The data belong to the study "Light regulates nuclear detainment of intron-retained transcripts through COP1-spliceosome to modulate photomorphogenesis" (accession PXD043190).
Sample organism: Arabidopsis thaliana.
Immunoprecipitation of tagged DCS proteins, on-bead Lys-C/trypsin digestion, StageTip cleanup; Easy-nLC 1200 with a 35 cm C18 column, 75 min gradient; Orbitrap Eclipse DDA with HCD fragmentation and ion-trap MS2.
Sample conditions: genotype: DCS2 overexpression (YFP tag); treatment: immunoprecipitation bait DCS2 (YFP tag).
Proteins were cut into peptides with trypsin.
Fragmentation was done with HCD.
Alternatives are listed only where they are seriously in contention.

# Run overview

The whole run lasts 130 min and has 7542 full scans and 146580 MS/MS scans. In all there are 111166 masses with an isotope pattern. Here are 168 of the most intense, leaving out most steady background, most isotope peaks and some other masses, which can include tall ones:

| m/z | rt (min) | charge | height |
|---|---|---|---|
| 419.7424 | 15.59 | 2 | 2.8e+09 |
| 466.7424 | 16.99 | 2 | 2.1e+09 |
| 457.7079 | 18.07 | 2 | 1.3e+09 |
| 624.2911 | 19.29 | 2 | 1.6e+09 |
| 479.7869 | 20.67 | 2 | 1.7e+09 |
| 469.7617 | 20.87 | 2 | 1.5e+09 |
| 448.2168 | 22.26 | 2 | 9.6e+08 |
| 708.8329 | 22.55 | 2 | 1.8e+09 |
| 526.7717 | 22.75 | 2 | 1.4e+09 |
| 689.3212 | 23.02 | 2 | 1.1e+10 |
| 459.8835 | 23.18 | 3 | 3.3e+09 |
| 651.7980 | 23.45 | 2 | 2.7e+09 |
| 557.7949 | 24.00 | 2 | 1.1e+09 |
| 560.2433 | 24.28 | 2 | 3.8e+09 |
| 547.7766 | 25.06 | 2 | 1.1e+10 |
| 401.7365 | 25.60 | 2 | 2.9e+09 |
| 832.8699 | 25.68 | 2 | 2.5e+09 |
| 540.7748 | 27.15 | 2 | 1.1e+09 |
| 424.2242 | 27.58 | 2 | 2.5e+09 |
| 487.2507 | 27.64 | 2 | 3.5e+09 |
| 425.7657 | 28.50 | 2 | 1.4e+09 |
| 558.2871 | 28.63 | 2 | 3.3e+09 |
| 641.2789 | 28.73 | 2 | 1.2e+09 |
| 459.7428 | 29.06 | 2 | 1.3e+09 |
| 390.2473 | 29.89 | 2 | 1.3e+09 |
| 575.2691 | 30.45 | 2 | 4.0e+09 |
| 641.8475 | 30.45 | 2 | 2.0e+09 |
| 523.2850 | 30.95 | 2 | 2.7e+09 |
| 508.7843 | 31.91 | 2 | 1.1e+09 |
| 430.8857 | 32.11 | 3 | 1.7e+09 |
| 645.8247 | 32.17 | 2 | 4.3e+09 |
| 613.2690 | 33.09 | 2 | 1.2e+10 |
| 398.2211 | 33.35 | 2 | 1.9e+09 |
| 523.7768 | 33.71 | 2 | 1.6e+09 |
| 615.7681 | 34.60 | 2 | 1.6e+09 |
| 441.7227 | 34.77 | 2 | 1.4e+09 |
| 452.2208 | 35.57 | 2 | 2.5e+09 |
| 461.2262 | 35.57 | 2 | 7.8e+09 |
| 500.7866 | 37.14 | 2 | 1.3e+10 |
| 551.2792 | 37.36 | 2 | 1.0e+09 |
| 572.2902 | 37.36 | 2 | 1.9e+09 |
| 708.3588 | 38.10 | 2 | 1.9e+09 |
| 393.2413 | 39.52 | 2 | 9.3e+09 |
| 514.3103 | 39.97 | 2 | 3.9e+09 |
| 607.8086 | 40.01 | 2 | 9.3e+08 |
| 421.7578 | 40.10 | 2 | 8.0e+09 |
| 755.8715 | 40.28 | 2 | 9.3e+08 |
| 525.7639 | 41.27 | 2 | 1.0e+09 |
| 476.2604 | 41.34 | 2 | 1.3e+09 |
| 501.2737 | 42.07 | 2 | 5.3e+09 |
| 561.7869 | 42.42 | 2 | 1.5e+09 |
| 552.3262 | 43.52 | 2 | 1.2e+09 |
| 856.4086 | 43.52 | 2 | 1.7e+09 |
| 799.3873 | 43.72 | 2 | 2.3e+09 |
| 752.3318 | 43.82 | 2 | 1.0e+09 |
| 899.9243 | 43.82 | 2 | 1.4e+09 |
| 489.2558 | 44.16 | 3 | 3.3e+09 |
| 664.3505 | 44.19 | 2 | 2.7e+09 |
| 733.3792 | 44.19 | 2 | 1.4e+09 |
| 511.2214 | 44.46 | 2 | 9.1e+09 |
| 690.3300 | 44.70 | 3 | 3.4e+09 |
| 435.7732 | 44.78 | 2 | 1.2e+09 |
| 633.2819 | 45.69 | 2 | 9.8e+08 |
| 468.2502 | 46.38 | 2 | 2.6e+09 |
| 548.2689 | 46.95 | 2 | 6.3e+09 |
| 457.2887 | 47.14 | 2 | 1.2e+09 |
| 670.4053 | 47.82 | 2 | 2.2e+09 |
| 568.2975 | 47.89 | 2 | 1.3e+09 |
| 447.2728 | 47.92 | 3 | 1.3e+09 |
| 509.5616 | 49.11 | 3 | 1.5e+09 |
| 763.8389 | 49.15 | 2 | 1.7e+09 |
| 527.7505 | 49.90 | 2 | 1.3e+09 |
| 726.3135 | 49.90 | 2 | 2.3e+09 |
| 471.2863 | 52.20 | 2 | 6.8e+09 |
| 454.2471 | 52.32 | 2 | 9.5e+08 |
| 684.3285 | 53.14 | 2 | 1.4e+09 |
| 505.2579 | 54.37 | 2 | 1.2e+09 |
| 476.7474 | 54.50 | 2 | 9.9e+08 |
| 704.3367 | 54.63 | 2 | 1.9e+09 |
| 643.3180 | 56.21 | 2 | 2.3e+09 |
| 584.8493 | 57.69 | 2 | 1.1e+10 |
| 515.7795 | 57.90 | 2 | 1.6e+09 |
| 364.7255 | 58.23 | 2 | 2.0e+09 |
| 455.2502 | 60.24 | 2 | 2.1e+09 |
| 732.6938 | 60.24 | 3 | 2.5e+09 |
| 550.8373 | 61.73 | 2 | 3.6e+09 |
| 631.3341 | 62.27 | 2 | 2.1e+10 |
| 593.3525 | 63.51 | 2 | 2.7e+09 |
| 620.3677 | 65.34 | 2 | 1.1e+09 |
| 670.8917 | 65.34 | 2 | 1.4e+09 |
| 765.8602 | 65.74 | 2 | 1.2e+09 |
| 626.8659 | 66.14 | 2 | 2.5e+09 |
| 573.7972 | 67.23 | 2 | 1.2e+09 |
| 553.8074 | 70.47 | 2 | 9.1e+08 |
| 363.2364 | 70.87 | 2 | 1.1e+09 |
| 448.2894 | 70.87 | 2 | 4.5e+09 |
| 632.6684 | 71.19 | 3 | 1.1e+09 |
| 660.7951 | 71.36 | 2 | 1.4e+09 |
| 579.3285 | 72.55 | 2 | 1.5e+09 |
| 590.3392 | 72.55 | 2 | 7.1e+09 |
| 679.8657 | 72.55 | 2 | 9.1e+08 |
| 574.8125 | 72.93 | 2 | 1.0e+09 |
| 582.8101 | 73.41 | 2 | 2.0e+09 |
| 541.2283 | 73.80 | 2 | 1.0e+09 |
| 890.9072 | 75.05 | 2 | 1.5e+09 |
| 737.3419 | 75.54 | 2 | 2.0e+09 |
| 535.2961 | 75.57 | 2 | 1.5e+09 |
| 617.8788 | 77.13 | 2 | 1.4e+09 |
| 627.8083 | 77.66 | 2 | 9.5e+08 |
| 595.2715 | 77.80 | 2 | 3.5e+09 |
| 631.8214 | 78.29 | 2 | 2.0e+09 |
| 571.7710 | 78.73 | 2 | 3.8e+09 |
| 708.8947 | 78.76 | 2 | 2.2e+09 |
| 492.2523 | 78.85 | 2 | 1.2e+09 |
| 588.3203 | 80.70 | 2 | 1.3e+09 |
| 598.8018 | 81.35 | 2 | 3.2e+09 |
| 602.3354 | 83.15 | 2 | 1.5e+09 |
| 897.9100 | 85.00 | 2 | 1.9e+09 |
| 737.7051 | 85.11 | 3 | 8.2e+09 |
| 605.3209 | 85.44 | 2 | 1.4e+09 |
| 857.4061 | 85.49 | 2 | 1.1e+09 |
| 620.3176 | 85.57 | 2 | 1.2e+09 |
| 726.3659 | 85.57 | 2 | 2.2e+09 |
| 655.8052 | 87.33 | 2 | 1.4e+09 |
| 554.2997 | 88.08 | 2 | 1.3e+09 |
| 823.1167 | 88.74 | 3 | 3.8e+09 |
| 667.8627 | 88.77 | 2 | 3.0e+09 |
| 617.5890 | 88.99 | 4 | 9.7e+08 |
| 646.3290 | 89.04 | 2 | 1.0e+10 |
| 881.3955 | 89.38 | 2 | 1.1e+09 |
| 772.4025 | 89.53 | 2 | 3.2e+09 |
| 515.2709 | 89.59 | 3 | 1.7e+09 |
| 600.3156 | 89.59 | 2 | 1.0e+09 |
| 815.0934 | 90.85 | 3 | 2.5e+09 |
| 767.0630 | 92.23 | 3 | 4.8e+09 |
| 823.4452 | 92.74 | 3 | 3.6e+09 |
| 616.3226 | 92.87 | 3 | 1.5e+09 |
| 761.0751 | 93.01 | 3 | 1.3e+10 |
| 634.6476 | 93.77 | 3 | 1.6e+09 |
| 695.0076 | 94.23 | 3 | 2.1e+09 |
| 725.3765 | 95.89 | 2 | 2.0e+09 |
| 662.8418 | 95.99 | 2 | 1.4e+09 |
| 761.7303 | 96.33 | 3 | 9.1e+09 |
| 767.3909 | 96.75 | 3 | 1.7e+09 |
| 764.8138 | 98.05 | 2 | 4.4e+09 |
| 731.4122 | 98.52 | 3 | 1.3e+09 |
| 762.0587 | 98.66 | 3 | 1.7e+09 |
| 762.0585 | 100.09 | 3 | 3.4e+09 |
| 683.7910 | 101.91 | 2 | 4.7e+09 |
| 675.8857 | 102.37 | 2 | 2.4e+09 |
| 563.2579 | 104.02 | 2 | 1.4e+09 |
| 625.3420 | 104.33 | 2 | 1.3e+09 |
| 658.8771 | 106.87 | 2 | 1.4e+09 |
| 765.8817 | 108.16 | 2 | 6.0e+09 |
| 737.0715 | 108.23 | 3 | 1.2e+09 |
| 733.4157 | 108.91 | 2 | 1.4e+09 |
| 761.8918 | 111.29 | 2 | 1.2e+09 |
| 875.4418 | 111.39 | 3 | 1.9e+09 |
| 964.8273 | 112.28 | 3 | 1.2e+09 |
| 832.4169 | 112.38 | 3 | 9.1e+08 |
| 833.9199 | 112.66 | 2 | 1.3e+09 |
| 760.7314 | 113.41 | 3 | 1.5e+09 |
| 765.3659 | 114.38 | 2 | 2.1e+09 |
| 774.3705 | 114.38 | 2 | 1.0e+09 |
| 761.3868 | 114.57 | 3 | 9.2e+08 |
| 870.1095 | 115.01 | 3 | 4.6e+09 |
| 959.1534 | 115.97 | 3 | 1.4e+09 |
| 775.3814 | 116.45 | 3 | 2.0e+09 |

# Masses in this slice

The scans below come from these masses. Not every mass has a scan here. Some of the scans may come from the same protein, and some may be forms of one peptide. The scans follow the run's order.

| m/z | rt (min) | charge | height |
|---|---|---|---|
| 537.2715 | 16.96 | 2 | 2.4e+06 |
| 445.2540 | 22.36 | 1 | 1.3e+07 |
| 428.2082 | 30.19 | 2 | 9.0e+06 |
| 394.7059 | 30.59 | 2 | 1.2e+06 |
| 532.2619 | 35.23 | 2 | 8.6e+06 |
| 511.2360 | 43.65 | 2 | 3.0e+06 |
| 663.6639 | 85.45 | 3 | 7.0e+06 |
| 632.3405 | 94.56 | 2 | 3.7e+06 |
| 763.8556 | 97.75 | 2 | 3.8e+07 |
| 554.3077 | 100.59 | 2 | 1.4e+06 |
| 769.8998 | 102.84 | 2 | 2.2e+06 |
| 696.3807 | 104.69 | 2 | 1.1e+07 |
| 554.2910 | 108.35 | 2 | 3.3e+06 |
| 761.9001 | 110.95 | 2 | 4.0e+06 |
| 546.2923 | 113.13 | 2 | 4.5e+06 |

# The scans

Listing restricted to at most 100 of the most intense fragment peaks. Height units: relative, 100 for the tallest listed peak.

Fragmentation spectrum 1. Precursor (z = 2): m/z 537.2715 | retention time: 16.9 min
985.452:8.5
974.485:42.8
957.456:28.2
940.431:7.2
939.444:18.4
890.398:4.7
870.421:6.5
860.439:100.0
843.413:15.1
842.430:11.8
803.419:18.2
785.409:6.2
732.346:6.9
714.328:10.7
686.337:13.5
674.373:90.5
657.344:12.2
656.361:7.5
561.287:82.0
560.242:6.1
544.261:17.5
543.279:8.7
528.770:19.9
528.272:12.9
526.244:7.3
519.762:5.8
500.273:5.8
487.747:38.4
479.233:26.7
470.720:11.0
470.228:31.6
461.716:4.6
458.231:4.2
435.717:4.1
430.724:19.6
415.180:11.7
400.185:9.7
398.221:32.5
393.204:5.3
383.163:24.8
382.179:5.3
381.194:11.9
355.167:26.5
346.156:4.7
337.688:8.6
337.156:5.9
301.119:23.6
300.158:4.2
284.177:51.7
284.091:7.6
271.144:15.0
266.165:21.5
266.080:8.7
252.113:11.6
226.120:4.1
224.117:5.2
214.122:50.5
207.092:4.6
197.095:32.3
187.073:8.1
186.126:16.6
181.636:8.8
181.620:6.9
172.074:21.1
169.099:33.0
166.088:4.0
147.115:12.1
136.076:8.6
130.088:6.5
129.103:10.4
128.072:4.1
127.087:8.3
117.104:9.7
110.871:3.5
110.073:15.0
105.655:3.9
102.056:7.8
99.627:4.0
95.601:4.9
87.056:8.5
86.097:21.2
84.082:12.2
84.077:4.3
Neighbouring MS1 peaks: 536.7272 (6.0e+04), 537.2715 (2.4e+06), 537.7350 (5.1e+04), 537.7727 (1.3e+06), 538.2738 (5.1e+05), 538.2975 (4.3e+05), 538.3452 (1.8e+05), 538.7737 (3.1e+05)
Leading candidate: VNGEIYNHK
ID confidence: very strong
From: Asparagine synthetase [glutamine-hydrolyzing] 2 (ASN2, Q9LV77) (or a close relative)
Fragment annotation:
m/z 84.082: Imm-K-NH3
m/z 86.097: Imm-L/I
m/z 87.056: Imm-N
m/z 102.056: Imm-E
m/z 110.073: Imm-H
m/z 129.103: y1-H2O
m/z 130.088: y1-NH3
m/z 136.076: Imm-Y
m/z 147.115: y1
m/z 172.074: int(NG)
m/z 186.126: a2
m/z 187.073: int(GE)
m/z 197.095: b2-NH3
m/z 214.122: b2
m/z 224.117: int(NH-CO)
m/z 252.113: int(NH)
m/z 266.165: y2-H2O
m/z 271.144: b3
m/z 284.177: y2
m/z 300.158: int(GEI)
m/z 301.119: int(NGE)
m/z 337.688: y5++
m/z 381.194: y3-NH3
m/z 382.179: b4-H2O
m/z 383.163: b4-NH3
m/z 393.204: y6-H2O++
m/z 398.221: y3
m/z 400.185: b4
m/z 415.180: int(YNH)
m/z 430.724: y7++
m/z 479.233: y8-NH3++
m/z 487.747: y8++
m/z 528.272: precursor-H2O++
m/z 528.770: precursor-NH3++
m/z 543.279: y4-H2O
m/z 544.261: y4-NH3
m/z 561.287: y4
m/z 657.344: y5-NH3
m/z 674.373: y5
m/z 785.409: y6-H2O
m/z 803.419: y6
m/z 842.430: y7-H2O
m/z 843.413: y7-NH3
m/z 860.439: y7
m/z 957.456: y8-NH3
m/z 974.485: y8

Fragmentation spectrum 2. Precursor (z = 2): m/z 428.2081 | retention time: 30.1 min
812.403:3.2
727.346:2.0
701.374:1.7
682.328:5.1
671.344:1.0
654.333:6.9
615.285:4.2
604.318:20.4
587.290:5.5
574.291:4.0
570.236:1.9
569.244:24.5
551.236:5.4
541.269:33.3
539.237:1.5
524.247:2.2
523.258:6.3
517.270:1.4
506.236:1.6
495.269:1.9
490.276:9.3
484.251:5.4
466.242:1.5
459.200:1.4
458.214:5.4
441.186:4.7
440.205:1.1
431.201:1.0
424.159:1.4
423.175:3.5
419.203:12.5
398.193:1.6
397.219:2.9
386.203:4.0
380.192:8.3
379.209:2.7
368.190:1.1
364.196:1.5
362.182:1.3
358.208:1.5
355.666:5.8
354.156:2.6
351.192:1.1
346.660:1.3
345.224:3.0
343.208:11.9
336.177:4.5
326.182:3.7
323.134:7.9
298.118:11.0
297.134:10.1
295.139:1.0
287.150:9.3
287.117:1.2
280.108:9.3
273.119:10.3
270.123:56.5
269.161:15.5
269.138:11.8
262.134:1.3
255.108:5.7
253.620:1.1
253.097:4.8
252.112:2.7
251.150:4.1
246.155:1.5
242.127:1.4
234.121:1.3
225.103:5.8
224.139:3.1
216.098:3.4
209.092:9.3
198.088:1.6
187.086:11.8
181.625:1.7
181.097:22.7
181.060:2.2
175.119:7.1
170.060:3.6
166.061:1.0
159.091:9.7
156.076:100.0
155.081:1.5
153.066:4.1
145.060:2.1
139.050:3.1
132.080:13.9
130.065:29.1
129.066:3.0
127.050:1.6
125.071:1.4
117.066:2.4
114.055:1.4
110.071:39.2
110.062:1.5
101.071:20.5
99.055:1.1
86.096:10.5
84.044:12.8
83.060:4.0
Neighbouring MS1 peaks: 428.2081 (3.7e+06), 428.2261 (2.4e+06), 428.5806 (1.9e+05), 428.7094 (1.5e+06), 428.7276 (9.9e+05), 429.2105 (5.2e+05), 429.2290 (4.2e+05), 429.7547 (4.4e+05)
Leading candidate: QWGSQLH
ID confidence: very strong
From: Asparagine synthetase [glutamine-hydrolyzing] 2 (ASN2, Q9LV77)
Fragment annotation:
m/z 84.044: Imm-Q-NH3
m/z 86.096: Imm-L/I
m/z 101.071: a1
m/z 110.071: Imm-H
m/z 117.066: int(GS-CO)
m/z 127.050: int(GS-H2O)
m/z 145.060: int(GS)
m/z 156.076: y1
m/z 159.091: Imm-W
m/z 198.088: int(SQ-H2O)
m/z 216.098: int(SQ)
m/z 234.121: y4-NH3++
m/z 251.150: y2-H2O
m/z 255.108: int(GSQ-H2O)
m/z 262.134: y5-H2O++
m/z 269.161: y2
m/z 273.119: int(GSQ)
m/z 287.150: a2
m/z 297.134: b2-H2O
m/z 298.118: b2-NH3
m/z 354.156: b3-H2O
m/z 355.666: y6-NH3++
m/z 379.209: y3-H2O
m/z 380.192: y3-NH3
m/z 386.203: int(GSQL)
m/z 397.219: y3
m/z 419.203: precursor-H2O++
m/z 431.201: a4
m/z 441.186: b4-H2O
m/z 459.200: b4
m/z 466.242: y4-H2O
m/z 484.251: y4
m/z 523.258: y5-H2O
m/z 524.247: y5-NH3
m/z 541.269: y5
m/z 569.244: b5-H2O
m/z 570.236: b5-NH3
m/z 682.328: b6-H2O
m/z 727.346: y6

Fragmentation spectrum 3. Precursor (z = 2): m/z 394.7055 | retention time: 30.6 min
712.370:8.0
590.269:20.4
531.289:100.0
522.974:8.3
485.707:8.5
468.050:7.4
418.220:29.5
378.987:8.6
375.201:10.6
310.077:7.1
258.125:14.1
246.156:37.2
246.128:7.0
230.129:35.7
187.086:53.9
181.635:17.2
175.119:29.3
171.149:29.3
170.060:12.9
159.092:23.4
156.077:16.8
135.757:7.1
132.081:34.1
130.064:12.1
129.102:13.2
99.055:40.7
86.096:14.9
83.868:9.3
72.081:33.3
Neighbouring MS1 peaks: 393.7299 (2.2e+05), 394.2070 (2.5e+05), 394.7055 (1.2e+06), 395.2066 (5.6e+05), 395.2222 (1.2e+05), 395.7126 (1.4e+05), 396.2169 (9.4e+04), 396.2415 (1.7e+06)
Leading candidate: AWGVEAR
ID confidence: strong
From: Asparagine synthetase [glutamine-hydrolyzing] 2 (ASN2, Q9LV77) (or a close relative)
Fragment annotation:
m/z 72.081: Imm-V
m/z 159.092: Imm-W
m/z 175.119: y1
m/z 230.129: a2
m/z 246.156: y2
m/z 258.125: b2
m/z 375.201: y3
m/z 531.289: y5

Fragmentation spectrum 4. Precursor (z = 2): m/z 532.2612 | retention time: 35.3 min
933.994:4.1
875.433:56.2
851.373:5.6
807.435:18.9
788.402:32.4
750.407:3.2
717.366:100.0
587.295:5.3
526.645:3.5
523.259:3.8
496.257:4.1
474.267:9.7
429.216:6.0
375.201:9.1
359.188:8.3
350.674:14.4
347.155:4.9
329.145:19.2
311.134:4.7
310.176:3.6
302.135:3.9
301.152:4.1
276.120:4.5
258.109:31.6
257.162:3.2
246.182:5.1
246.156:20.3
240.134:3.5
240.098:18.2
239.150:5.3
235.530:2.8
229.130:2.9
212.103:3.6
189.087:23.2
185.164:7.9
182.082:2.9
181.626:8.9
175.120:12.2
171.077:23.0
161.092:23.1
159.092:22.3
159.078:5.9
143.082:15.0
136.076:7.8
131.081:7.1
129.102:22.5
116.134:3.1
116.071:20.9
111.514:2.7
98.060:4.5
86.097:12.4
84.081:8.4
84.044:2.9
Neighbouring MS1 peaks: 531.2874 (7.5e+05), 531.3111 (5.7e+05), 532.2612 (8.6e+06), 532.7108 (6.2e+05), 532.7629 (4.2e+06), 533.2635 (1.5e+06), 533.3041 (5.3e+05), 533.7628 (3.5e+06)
Against scan 3, this peptide measures about 275.11 Da heavier. The peaks in common include scan 3's y1, y2 and y3.
Leading candidate: STSAWGVEAR
ID confidence: very strong
From: Asparagine synthetase [glutamine-hydrolyzing] 2 (ASN2, Q9LV77) (or a close relative)
Fragment annotation:
m/z 84.044: Imm-E-H2O
m/z 131.081: int(SA-CO)
m/z 159.078: int(SA)
m/z 159.092: Imm-W
m/z 161.092: a2
m/z 171.077: b2-H2O
m/z 175.120: y1
m/z 189.087: b2
m/z 229.130: y2-NH3
m/z 246.156: y2
m/z 258.109: b3-H2O
m/z 276.120: b3
m/z 329.145: b4-H2O
m/z 347.155: b4
m/z 350.674: y6-NH3++
m/z 359.188: y6++
m/z 375.201: y3
m/z 429.216: y8-H2O++
m/z 474.267: y4
m/z 523.259: precursor-H2O++
m/z 717.366: y6
m/z 788.402: y7
m/z 875.433: y8

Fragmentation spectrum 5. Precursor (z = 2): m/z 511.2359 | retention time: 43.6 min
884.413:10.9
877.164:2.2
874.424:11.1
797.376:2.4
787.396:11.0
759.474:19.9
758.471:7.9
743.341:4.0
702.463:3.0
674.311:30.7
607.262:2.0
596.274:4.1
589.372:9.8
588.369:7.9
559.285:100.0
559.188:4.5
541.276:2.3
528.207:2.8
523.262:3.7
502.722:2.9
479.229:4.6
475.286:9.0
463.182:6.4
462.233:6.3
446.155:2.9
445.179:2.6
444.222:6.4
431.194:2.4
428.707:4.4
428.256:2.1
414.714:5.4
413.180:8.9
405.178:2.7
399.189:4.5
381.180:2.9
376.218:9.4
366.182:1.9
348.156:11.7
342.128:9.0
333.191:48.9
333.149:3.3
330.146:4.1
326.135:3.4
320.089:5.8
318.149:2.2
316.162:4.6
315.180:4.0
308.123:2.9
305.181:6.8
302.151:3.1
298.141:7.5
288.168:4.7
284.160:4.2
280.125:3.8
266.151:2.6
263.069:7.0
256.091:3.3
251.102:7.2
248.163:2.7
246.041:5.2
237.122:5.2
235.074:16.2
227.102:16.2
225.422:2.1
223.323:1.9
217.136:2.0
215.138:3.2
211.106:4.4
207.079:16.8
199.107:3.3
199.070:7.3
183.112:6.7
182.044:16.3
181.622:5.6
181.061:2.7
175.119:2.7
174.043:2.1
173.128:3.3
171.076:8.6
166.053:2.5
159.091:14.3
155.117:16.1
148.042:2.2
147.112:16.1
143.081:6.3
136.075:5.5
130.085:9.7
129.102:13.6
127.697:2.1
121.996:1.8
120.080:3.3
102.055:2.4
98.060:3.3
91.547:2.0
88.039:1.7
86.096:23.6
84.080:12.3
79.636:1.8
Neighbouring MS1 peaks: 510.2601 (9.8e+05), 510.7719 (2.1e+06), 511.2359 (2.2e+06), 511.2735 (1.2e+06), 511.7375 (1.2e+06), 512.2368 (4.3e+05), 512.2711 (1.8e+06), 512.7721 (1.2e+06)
Leading candidate: M[Oxidation]SIDPEWK
ID confidence: very strong
From: Asparagine synthetase [glutamine-hydrolyzing] 2 (ASN2, Q9LV77) (or a close relative)
Fragment annotation:
m/z 84.080: Imm-K-NH3
m/z 86.096: Imm-L/I
m/z 88.039: Imm-D
m/z 102.055: Imm-E
m/z 129.102: y1-H2O
m/z 130.085: y1-NH3
m/z 147.112: y1
m/z 159.091: Imm-W
m/z 171.076: b2-CH4SO
m/z 199.107: int(PE-CO)
m/z 207.079: a2
m/z 227.102: int(PE)
m/z 235.074: b2
m/z 284.160: b3-CH4SO
m/z 315.180: y2-H2O
m/z 316.162: y2-NH3
m/z 330.146: b3-H2O
m/z 333.191: y2
m/z 342.128: int(DPE)
m/z 348.156: b3
m/z 413.180: int(PEW)
m/z 444.222: y3-H2O
m/z 462.233: y3
m/z 463.182: b4
m/z 502.722: precursor-NH3++
m/z 528.207: int(DPEW)
m/z 541.276: y4-H2O
m/z 559.285: y4
m/z 674.311: y5
m/z 787.396: y6
m/z 874.424: y7

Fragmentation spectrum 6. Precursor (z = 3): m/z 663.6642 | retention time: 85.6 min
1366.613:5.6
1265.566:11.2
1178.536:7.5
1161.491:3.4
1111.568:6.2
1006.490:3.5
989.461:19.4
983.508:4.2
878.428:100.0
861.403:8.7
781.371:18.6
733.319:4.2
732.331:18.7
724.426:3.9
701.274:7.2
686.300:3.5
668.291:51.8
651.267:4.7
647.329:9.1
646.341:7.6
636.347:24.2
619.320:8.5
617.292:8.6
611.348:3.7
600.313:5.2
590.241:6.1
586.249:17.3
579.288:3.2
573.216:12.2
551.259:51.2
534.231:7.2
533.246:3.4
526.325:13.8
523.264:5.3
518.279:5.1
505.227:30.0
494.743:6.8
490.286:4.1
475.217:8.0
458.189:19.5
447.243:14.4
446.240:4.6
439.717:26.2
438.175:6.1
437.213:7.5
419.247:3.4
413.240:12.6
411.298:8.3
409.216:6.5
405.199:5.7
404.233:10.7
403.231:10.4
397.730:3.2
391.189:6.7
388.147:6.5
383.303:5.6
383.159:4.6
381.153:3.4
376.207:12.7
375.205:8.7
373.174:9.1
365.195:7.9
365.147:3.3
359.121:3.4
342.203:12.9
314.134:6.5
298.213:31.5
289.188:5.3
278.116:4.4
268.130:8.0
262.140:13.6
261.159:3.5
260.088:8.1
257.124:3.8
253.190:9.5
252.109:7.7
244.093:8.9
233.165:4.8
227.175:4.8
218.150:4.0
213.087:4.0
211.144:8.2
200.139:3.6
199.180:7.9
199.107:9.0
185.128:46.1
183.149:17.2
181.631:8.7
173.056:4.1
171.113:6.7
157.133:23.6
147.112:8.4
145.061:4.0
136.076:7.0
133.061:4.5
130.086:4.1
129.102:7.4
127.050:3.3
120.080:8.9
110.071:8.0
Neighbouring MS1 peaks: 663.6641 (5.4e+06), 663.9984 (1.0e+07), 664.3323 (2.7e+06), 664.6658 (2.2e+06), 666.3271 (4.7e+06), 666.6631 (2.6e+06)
Leading candidate: LAIIDPTSGDQPLYNEDK
ID confidence: very strong
From: Asparagine synthetase [glutamine-hydrolyzing] 2 (ASN2, Q9LV77)
Fragment annotation:
m/z 127.050: int(SG-H2O)
m/z 129.102: y1-H2O
m/z 130.086: y1-NH3
m/z 136.076: Imm-Y
m/z 145.061: int(SG)
m/z 147.112: y1
m/z 157.133: a2
m/z 171.113: int(PT-CO)
m/z 173.056: int(GD)
m/z 183.149: int(PL-CO)
m/z 185.128: b2
m/z 199.107: int(PT)
m/z 199.180: int(II-CO)
m/z 211.144: int(PL)
m/z 213.087: int(DP)
m/z 227.175: int(II)
m/z 244.093: int(DQ)
m/z 260.088: int(SGD)
m/z 262.140: y2
m/z 278.116: int(YN)
m/z 298.213: b3
m/z 314.134: int(DPT)
m/z 342.203: int(IID)
m/z 359.121: int(NED)
m/z 373.174: y3-H2O
m/z 383.303: a4
m/z 388.147: int(SGDQ)
m/z 411.298: b4
m/z 413.240: int(AIID)
m/z 439.717: y7++
m/z 458.189: int(PTSGD)
m/z 494.743: y8-H2O++
m/z 505.227: y4
m/z 526.325: b5
m/z 586.249: int(PTSGDQ)
m/z 617.292: int(PLYNE)
m/z 651.267: y5-NH3
m/z 668.291: y5
m/z 724.426: b7
m/z 732.331: y13++
m/z 781.371: y6
m/z 861.403: y7-NH3
m/z 878.428: y7
m/z 983.508: b10
m/z 989.461: y8-NH3
m/z 1006.490: y8
m/z 1111.568: b11
m/z 1178.536: y10
m/z 1265.566: y11
m/z 1366.613: y12

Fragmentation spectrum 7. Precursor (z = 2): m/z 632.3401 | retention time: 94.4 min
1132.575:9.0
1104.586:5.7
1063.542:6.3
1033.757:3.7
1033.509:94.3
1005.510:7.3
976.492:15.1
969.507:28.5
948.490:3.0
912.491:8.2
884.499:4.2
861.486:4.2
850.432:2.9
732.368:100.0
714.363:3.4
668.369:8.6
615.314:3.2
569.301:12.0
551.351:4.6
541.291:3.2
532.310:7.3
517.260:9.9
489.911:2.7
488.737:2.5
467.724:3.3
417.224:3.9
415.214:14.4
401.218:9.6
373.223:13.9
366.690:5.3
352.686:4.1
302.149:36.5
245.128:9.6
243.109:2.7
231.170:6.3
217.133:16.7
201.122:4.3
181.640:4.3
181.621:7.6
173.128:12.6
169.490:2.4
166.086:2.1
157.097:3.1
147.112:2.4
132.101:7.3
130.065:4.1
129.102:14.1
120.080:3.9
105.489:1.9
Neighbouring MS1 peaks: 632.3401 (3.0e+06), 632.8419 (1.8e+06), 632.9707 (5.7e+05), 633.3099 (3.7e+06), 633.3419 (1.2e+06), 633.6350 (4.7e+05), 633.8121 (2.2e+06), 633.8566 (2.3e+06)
Leading candidate: RLM[Oxidation]TDVPFGVL
ID confidence: very strong
From: Asparagine synthetase [glutamine-hydrolyzing] 2 (ASN2, Q9LV77) (or a close relative)
Fragment annotation:
m/z 120.080: Imm-F
m/z 129.102: int(GV-CO)
m/z 132.101: y1
m/z 157.097: int(GV)
m/z 217.133: int(PF-CO)
m/z 231.170: y2
m/z 245.128: int(PF)
m/z 302.149: int(PFG)
m/z 366.690: b6++
m/z 401.218: int(VPFG)
m/z 415.214: b7++
m/z 417.224: b3
m/z 517.260: b9++
m/z 532.310: y5
m/z 569.301: b5-CH4SO
m/z 668.369: b6-CH4SO
m/z 714.363: b6-H2O
m/z 732.368: b6
m/z 912.491: b8-CH4SO
m/z 948.490: a8
m/z 969.507: b9-CH4SO
m/z 976.492: b8
m/z 1005.510: a9
m/z 1033.509: b9
m/z 1104.586: a10
m/z 1132.575: b10

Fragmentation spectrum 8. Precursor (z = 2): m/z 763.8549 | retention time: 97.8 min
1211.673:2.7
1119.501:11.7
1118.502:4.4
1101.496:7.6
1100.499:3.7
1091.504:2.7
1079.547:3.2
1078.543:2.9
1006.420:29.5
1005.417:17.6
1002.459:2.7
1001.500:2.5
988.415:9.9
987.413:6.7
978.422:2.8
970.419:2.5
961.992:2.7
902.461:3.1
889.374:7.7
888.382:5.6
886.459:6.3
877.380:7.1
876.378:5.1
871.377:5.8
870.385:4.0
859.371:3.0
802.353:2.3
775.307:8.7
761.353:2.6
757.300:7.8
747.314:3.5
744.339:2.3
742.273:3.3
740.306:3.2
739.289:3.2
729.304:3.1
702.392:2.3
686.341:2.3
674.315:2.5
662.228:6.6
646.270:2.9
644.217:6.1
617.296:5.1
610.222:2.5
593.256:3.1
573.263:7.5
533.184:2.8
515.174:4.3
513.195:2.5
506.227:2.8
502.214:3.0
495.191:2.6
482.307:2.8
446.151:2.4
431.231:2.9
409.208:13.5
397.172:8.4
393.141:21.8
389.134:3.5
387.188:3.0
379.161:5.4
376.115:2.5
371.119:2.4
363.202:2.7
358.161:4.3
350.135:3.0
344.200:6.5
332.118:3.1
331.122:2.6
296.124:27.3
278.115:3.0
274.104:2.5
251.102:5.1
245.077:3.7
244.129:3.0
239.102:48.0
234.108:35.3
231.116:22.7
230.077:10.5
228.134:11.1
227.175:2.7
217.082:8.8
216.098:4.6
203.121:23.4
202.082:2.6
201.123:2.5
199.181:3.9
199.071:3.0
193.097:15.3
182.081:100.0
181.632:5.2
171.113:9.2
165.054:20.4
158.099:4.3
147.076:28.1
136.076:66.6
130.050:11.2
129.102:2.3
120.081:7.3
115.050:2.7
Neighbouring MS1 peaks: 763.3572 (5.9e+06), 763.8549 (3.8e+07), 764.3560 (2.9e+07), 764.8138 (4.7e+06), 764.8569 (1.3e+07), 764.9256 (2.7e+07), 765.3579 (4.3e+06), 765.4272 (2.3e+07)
Leading candidate: MVLSGEGSDEILGGY
ID confidence: very strong
From: Asparagine synthetase [glutamine-hydrolyzing] 2 (ASN2, Q9LV77)
Fragment annotation:
m/z 115.050: int(GG)
m/z 136.076: Imm-Y
m/z 171.113: int(LG)
m/z 182.081: y1
m/z 199.181: int(IL-CO)
m/z 201.123: int(LS)
m/z 203.121: a2
m/z 217.082: int(DE-CO)
m/z 227.175: int(IL)
m/z 228.134: int(LGG)
m/z 231.116: b2
m/z 239.102: y2
m/z 245.077: int(DE)
m/z 274.104: int(SGE)
m/z 278.115: y3-H2O
m/z 296.124: y3
m/z 331.122: int(SGEG)
m/z 344.200: b3
m/z 358.161: int(DEI)
m/z 387.188: int(LSGE)
m/z 409.208: y4
m/z 431.231: b4
m/z 617.296: b6
m/z 674.315: b7
m/z 761.353: b8
m/z 876.378: b9
m/z 987.413: b10-H2O
m/z 1005.417: b10
m/z 1100.499: b11-H2O
m/z 1118.502: b11

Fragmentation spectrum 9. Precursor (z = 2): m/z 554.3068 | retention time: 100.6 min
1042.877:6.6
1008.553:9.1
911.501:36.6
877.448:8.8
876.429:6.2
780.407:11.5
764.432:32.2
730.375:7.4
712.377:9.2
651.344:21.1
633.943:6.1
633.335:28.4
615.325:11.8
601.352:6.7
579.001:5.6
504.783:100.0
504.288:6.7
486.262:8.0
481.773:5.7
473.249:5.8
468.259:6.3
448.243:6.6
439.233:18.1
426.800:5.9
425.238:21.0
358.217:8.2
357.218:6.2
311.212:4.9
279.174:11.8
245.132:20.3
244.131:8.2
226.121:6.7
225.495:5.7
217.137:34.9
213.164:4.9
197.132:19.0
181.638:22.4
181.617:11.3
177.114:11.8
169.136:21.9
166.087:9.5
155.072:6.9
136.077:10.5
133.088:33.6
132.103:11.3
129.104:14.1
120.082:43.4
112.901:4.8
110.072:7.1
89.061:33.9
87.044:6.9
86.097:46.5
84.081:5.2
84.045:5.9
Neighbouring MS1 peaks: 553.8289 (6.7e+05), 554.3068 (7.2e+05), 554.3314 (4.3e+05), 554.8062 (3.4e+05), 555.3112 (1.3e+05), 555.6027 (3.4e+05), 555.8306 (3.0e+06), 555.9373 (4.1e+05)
Leading candidate: VPFLDKEFL
ID confidence: weak
Also possible: VPFLDKEFI [weak]
From: Asparagine synthetase [glutamine-hydrolyzing] 2 (ASN2, Q9LV77) (or a close relative)
Fragment annotation, assuming the first:
m/z 84.045: Imm-E-H2O
m/z 84.081: Imm-K-NH3
m/z 86.097: Imm-L/I
m/z 120.082: Imm-F
m/z 132.103: y1
m/z 169.136: a2
m/z 197.132: b2
m/z 217.137: int(PF-CO)
m/z 244.131: int(DK)
m/z 245.132: int(PF)
m/z 279.174: y2
m/z 357.218: int(LDK)
m/z 358.217: int(PFL)
m/z 473.249: int(PFLD)
m/z 486.262: int(LDKE)
m/z 504.288: int(FLDK)
m/z 504.783: y8++
m/z 633.335: y5-H2O
m/z 651.344: y5
m/z 764.432: y6
m/z 911.501: y7
m/z 1008.553: y8

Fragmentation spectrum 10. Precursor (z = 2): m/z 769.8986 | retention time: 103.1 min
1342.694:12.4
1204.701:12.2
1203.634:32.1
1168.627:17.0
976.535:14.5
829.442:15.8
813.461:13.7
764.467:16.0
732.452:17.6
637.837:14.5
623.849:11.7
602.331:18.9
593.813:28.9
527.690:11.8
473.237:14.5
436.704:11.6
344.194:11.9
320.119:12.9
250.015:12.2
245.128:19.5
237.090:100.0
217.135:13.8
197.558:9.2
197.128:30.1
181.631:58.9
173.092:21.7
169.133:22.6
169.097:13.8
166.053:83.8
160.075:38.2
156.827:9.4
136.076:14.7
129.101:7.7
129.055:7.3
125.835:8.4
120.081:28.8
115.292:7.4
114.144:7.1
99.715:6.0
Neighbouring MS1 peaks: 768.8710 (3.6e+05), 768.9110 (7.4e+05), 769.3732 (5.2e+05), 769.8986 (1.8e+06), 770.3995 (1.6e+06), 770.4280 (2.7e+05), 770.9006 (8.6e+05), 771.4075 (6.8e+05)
Leading candidate: VPFLDKEFLNVAM[Oxidation]
ID confidence: weak
Also possible: VPFLDKEFINVAM[Oxidation] [weak]
From: Asparagine synthetase [glutamine-hydrolyzing] 2 (ASN2, Q9LV77) (or a close relative)
Fragment annotation, assuming the first:
m/z 120.081: Imm-F
m/z 166.053: y1
m/z 169.133: a2
m/z 173.092: y2-CH4SO
m/z 197.128: b2
m/z 217.135: int(PF-CO)
m/z 237.090: y2
m/z 245.128: int(PF)
m/z 344.194: b3
m/z 473.237: int(PFLD)
m/z 593.813: b10-NH3++
m/z 602.331: b10++
m/z 829.442: b7
m/z 1203.634: b10
m/z 1342.694: y11

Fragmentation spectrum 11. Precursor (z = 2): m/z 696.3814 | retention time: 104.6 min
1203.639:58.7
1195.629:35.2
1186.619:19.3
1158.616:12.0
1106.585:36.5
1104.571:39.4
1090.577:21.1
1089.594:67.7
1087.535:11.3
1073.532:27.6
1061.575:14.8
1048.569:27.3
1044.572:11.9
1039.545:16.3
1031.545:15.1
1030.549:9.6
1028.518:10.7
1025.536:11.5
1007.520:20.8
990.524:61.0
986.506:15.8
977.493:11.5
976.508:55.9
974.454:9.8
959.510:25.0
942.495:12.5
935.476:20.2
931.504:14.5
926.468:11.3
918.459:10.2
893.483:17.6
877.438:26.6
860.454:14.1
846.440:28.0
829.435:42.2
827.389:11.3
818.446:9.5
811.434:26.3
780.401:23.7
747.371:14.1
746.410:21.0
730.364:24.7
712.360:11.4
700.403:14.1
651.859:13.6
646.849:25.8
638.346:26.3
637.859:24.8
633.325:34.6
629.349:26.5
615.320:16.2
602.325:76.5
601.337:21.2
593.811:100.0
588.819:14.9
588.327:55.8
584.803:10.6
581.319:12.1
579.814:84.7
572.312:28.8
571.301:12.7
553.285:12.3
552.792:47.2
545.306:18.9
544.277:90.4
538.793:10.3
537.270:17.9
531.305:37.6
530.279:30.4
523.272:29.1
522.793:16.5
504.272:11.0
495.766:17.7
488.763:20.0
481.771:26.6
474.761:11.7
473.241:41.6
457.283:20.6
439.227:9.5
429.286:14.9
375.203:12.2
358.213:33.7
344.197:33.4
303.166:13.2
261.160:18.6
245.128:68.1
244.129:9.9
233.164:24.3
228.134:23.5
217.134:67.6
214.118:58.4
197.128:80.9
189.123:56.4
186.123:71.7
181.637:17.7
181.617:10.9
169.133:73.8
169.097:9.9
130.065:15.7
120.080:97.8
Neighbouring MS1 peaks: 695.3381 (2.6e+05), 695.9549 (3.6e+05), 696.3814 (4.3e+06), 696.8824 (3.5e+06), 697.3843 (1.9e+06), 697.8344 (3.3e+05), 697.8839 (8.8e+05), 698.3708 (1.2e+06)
Leading candidate: VPFLDKEFLNVA
ID confidence: weak
Also possible: VPFLDKEFINVA [weak]
From: Asparagine synthetase [glutamine-hydrolyzing] 2 (ASN2, Q9LV77) (or a close relative)
Fragment annotation, assuming the first:
m/z 120.080: Imm-F
m/z 169.133: a2
m/z 189.123: y2
m/z 197.128: b2
m/z 303.166: y3
m/z 344.197: b3
m/z 358.213: int(PFL)
m/z 375.203: int(FLN)
m/z 429.286: a4
m/z 457.283: b4
m/z 473.241: int(PFLD)
m/z 488.763: b8++
m/z 545.306: b9++
m/z 572.312: b5
m/z 593.811: b10-NH3++
m/z 601.337: int(PFLDK)
m/z 602.325: b10++
m/z 638.346: y11-NH3++
m/z 646.849: y11++
m/z 651.859: b11++
m/z 700.403: b6
m/z 811.434: b7-H2O
m/z 829.435: b7
m/z 918.459: y8-NH3
m/z 935.476: y8
m/z 976.508: b8
m/z 1030.549: y9-H2O
m/z 1031.545: y9-NH3
m/z 1048.569: y9
m/z 1089.594: b9
m/z 1186.619: b10-NH3
m/z 1195.629: y10
m/z 1203.639: b10

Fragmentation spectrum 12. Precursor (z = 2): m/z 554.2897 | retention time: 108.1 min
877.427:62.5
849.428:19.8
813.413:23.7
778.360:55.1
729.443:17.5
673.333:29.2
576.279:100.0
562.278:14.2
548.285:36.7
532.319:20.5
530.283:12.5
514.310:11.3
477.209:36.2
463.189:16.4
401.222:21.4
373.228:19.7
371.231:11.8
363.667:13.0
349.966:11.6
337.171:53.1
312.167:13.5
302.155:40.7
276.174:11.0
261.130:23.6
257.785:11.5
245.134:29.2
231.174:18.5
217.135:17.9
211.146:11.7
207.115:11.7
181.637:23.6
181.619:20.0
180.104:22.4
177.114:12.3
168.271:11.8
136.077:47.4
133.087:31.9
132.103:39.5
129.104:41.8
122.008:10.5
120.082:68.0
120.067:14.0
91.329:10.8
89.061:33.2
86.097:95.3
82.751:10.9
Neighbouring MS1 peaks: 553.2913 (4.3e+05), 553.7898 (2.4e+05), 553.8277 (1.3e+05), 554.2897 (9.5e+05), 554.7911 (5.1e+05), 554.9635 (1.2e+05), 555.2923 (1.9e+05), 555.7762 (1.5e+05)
Compared with scan 7, this peptide measures about 156.10 Da lighter. Shared peaks include that scan's y1, y2 and y5. Shifted by that mass: that scan's b3 to 261.130 (b2 here), b6 to 576.279 (b5 here), b9 to 877.427 (b8 here).
Leading candidate: LM[Oxidation]TDVPFGVL
ID confidence: very strong
From: Asparagine synthetase [glutamine-hydrolyzing] 2 (ASN2, Q9LV77) (or a close relative)
Fragment annotation:
m/z 86.097: Imm-L/I
m/z 120.082: Imm-F
m/z 132.103: y1
m/z 231.174: y2
m/z 261.130: b2
m/z 302.155: int(PFG)
m/z 401.222: int(VPFG)
m/z 463.189: int(M[Oxidation]TDV)
m/z 477.209: b4
m/z 532.319: y5
m/z 548.285: a5
m/z 576.279: b5
m/z 673.333: b6
m/z 849.428: a8
m/z 877.427: b8

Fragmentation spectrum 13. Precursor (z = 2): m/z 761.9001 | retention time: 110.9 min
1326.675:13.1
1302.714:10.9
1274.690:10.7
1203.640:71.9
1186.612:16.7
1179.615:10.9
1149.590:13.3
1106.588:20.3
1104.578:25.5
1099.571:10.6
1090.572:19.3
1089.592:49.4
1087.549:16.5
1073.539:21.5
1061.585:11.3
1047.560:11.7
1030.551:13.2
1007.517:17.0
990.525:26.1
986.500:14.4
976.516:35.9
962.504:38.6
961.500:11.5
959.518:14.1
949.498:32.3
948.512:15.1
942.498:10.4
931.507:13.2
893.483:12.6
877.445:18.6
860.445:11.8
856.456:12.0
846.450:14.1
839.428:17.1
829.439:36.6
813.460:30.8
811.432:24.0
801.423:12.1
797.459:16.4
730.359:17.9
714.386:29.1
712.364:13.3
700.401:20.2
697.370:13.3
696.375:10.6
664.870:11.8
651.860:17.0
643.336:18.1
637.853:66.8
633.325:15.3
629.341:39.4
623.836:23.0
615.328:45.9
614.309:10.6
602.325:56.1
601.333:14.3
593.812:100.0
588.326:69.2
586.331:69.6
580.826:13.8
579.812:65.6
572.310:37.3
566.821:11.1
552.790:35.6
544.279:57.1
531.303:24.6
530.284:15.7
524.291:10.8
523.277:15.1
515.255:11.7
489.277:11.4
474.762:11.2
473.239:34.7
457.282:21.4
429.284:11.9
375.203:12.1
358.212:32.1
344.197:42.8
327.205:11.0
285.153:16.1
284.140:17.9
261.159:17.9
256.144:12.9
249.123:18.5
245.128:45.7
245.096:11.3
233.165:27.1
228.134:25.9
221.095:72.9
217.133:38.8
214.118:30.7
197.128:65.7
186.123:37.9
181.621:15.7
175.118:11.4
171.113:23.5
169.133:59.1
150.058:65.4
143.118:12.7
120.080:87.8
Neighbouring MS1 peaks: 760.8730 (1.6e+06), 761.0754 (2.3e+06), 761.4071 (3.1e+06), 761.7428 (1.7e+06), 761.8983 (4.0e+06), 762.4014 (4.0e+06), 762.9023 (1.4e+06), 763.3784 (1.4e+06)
Leading candidate: VPFLDKEFLNVAM
ID confidence: weak
Also possible: VPFLDKEFINVAM [weak]
From: Asparagine synthetase [glutamine-hydrolyzing] 2 (ASN2, Q9LV77) (or a close relative)
Fragment annotation, assuming the first:
m/z 120.080: Imm-F
m/z 150.058: y1
m/z 169.133: a2
m/z 197.128: b2
m/z 221.095: y2
m/z 285.153: int(NVA)
m/z 327.205: int(LNV)
m/z 344.197: b3
m/z 358.212: int(PFL)
m/z 375.203: int(FLN)
m/z 429.284: a4
m/z 457.282: b4
m/z 473.239: int(PFLD)
m/z 572.310: b5
m/z 593.812: b10-NH3++
m/z 601.333: int(PFLDK)
m/z 602.325: b10++
m/z 643.336: b11-NH3++
m/z 651.860: b11++
m/z 700.401: b6
m/z 712.364: y12++
m/z 811.432: b7-H2O
m/z 829.439: b7
m/z 948.512: a8
m/z 976.516: b8
m/z 1089.592: b9
m/z 1179.615: y10
m/z 1186.612: b10-NH3
m/z 1203.640: b10
m/z 1302.714: b11
m/z 1326.675: y11

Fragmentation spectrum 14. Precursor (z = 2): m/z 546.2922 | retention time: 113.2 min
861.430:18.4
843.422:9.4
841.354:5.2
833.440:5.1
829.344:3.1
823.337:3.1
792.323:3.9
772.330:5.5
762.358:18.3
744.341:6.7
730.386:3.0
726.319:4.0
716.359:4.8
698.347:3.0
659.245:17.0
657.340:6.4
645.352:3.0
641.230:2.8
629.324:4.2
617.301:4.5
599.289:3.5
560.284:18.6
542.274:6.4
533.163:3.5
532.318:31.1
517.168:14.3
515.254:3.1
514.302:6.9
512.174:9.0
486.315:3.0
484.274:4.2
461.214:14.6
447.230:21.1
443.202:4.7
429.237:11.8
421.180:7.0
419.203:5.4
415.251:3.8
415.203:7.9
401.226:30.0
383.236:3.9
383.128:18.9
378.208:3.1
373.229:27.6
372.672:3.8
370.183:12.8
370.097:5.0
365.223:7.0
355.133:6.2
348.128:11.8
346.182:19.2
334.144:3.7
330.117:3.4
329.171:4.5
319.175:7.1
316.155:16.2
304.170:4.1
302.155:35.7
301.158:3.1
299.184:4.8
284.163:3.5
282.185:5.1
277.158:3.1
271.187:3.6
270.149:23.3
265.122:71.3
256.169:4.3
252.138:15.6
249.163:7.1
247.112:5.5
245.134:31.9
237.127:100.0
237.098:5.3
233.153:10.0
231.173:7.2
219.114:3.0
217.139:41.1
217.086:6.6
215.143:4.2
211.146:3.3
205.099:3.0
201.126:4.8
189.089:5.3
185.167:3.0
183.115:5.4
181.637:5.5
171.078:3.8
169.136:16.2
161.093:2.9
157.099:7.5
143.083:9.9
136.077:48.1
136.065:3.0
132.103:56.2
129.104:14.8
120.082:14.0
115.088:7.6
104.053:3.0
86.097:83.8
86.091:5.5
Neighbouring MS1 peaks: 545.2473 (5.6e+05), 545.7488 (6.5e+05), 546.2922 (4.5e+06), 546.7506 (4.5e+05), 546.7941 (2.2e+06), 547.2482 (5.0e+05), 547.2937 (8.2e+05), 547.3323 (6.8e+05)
Compared with scan 12, this peptide measures about 16.00 Da lighter. Shared peaks include that scan's y1, y2 and y5. Shifted by that mass: scan 12's b2 to 245.134, b4 to 461.214, b5 to 560.284, b6 to 657.340, b8 to 861.430.
Leading candidate: LMTDVPFGVL
ID confidence: very strong
From: Asparagine synthetase [glutamine-hydrolyzing] 2 (ASN2, Q9LV77) (or a close relative)
Fragment annotation:
m/z 86.097: Imm-L/I
m/z 104.053: Imm-M
m/z 120.082: Imm-F
m/z 132.103: y1
m/z 217.139: a2
m/z 231.173: y2
m/z 245.134: b2
m/z 302.155: int(PFG)
m/z 304.170: int(FGV)
m/z 316.155: int(TDV)
m/z 330.117: int(MTD-H2O)
m/z 346.182: b3
m/z 348.128: int(MTD)
m/z 401.226: int(VPFG)
m/z 443.202: b4-H2O
m/z 461.214: b4
m/z 532.318: y5
m/z 542.274: b5-H2O
m/z 560.284: b5
m/z 657.340: b6
m/z 843.422: b8-H2O
m/z 861.430: b8

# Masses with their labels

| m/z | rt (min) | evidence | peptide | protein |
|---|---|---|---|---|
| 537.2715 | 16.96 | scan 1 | VNGEIYNHK | ASN2 (or a close relative) |
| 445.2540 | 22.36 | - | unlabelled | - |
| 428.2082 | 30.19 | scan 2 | QWGSQLH | ASN2 |
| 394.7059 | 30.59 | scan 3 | AWGVEAR | ASN2 (or a close relative) |
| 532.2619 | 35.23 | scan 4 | STSAWGVEAR | ASN2 (or a close relative) |
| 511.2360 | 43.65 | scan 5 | M[Oxidation]SIDPEWK | ASN2 (or a close relative) |
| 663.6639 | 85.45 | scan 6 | LAIIDPTSGDQPLYNEDK | ASN2 |
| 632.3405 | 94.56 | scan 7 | RLM[Oxidation]TDVPFGVL | ASN2 (or a close relative) |
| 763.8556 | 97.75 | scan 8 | MVLSGEGSDEILGGY | ASN2 |
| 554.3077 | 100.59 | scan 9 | VPFLDKEFL (I or L uncertain) | ASN2 (or a close relative) |
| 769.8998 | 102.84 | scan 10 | VPFLDKEFLNVAM[Oxidation] (I or L uncertain) | ASN2 (or a close relative) |
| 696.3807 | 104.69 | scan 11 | VPFLDKEFLNVA (I or L uncertain) | ASN2 (or a close relative) |
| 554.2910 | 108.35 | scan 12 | LM[Oxidation]TDVPFGVL | ASN2 (or a close relative) |
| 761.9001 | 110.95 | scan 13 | VPFLDKEFLNVAM (I or L uncertain) | ASN2 (or a close relative) |
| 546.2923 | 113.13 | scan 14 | LMTDVPFGVL | ASN2 (or a close relative) |

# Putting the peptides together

- Scans 1, 2, 3, 4, 5, 6, 7, 8, 9, 10, 11, 12, 13 and 14: 12 peptides of Asparagine synthetase [glutamine-hydrolyzing] 2 (ASN2, Q9LV77). These scans cover residues 51-68, 74-82, 221-231, 257-263, 338-352 and 386-415 of its 578 residues. 9 of the peptides could also come from a close relative.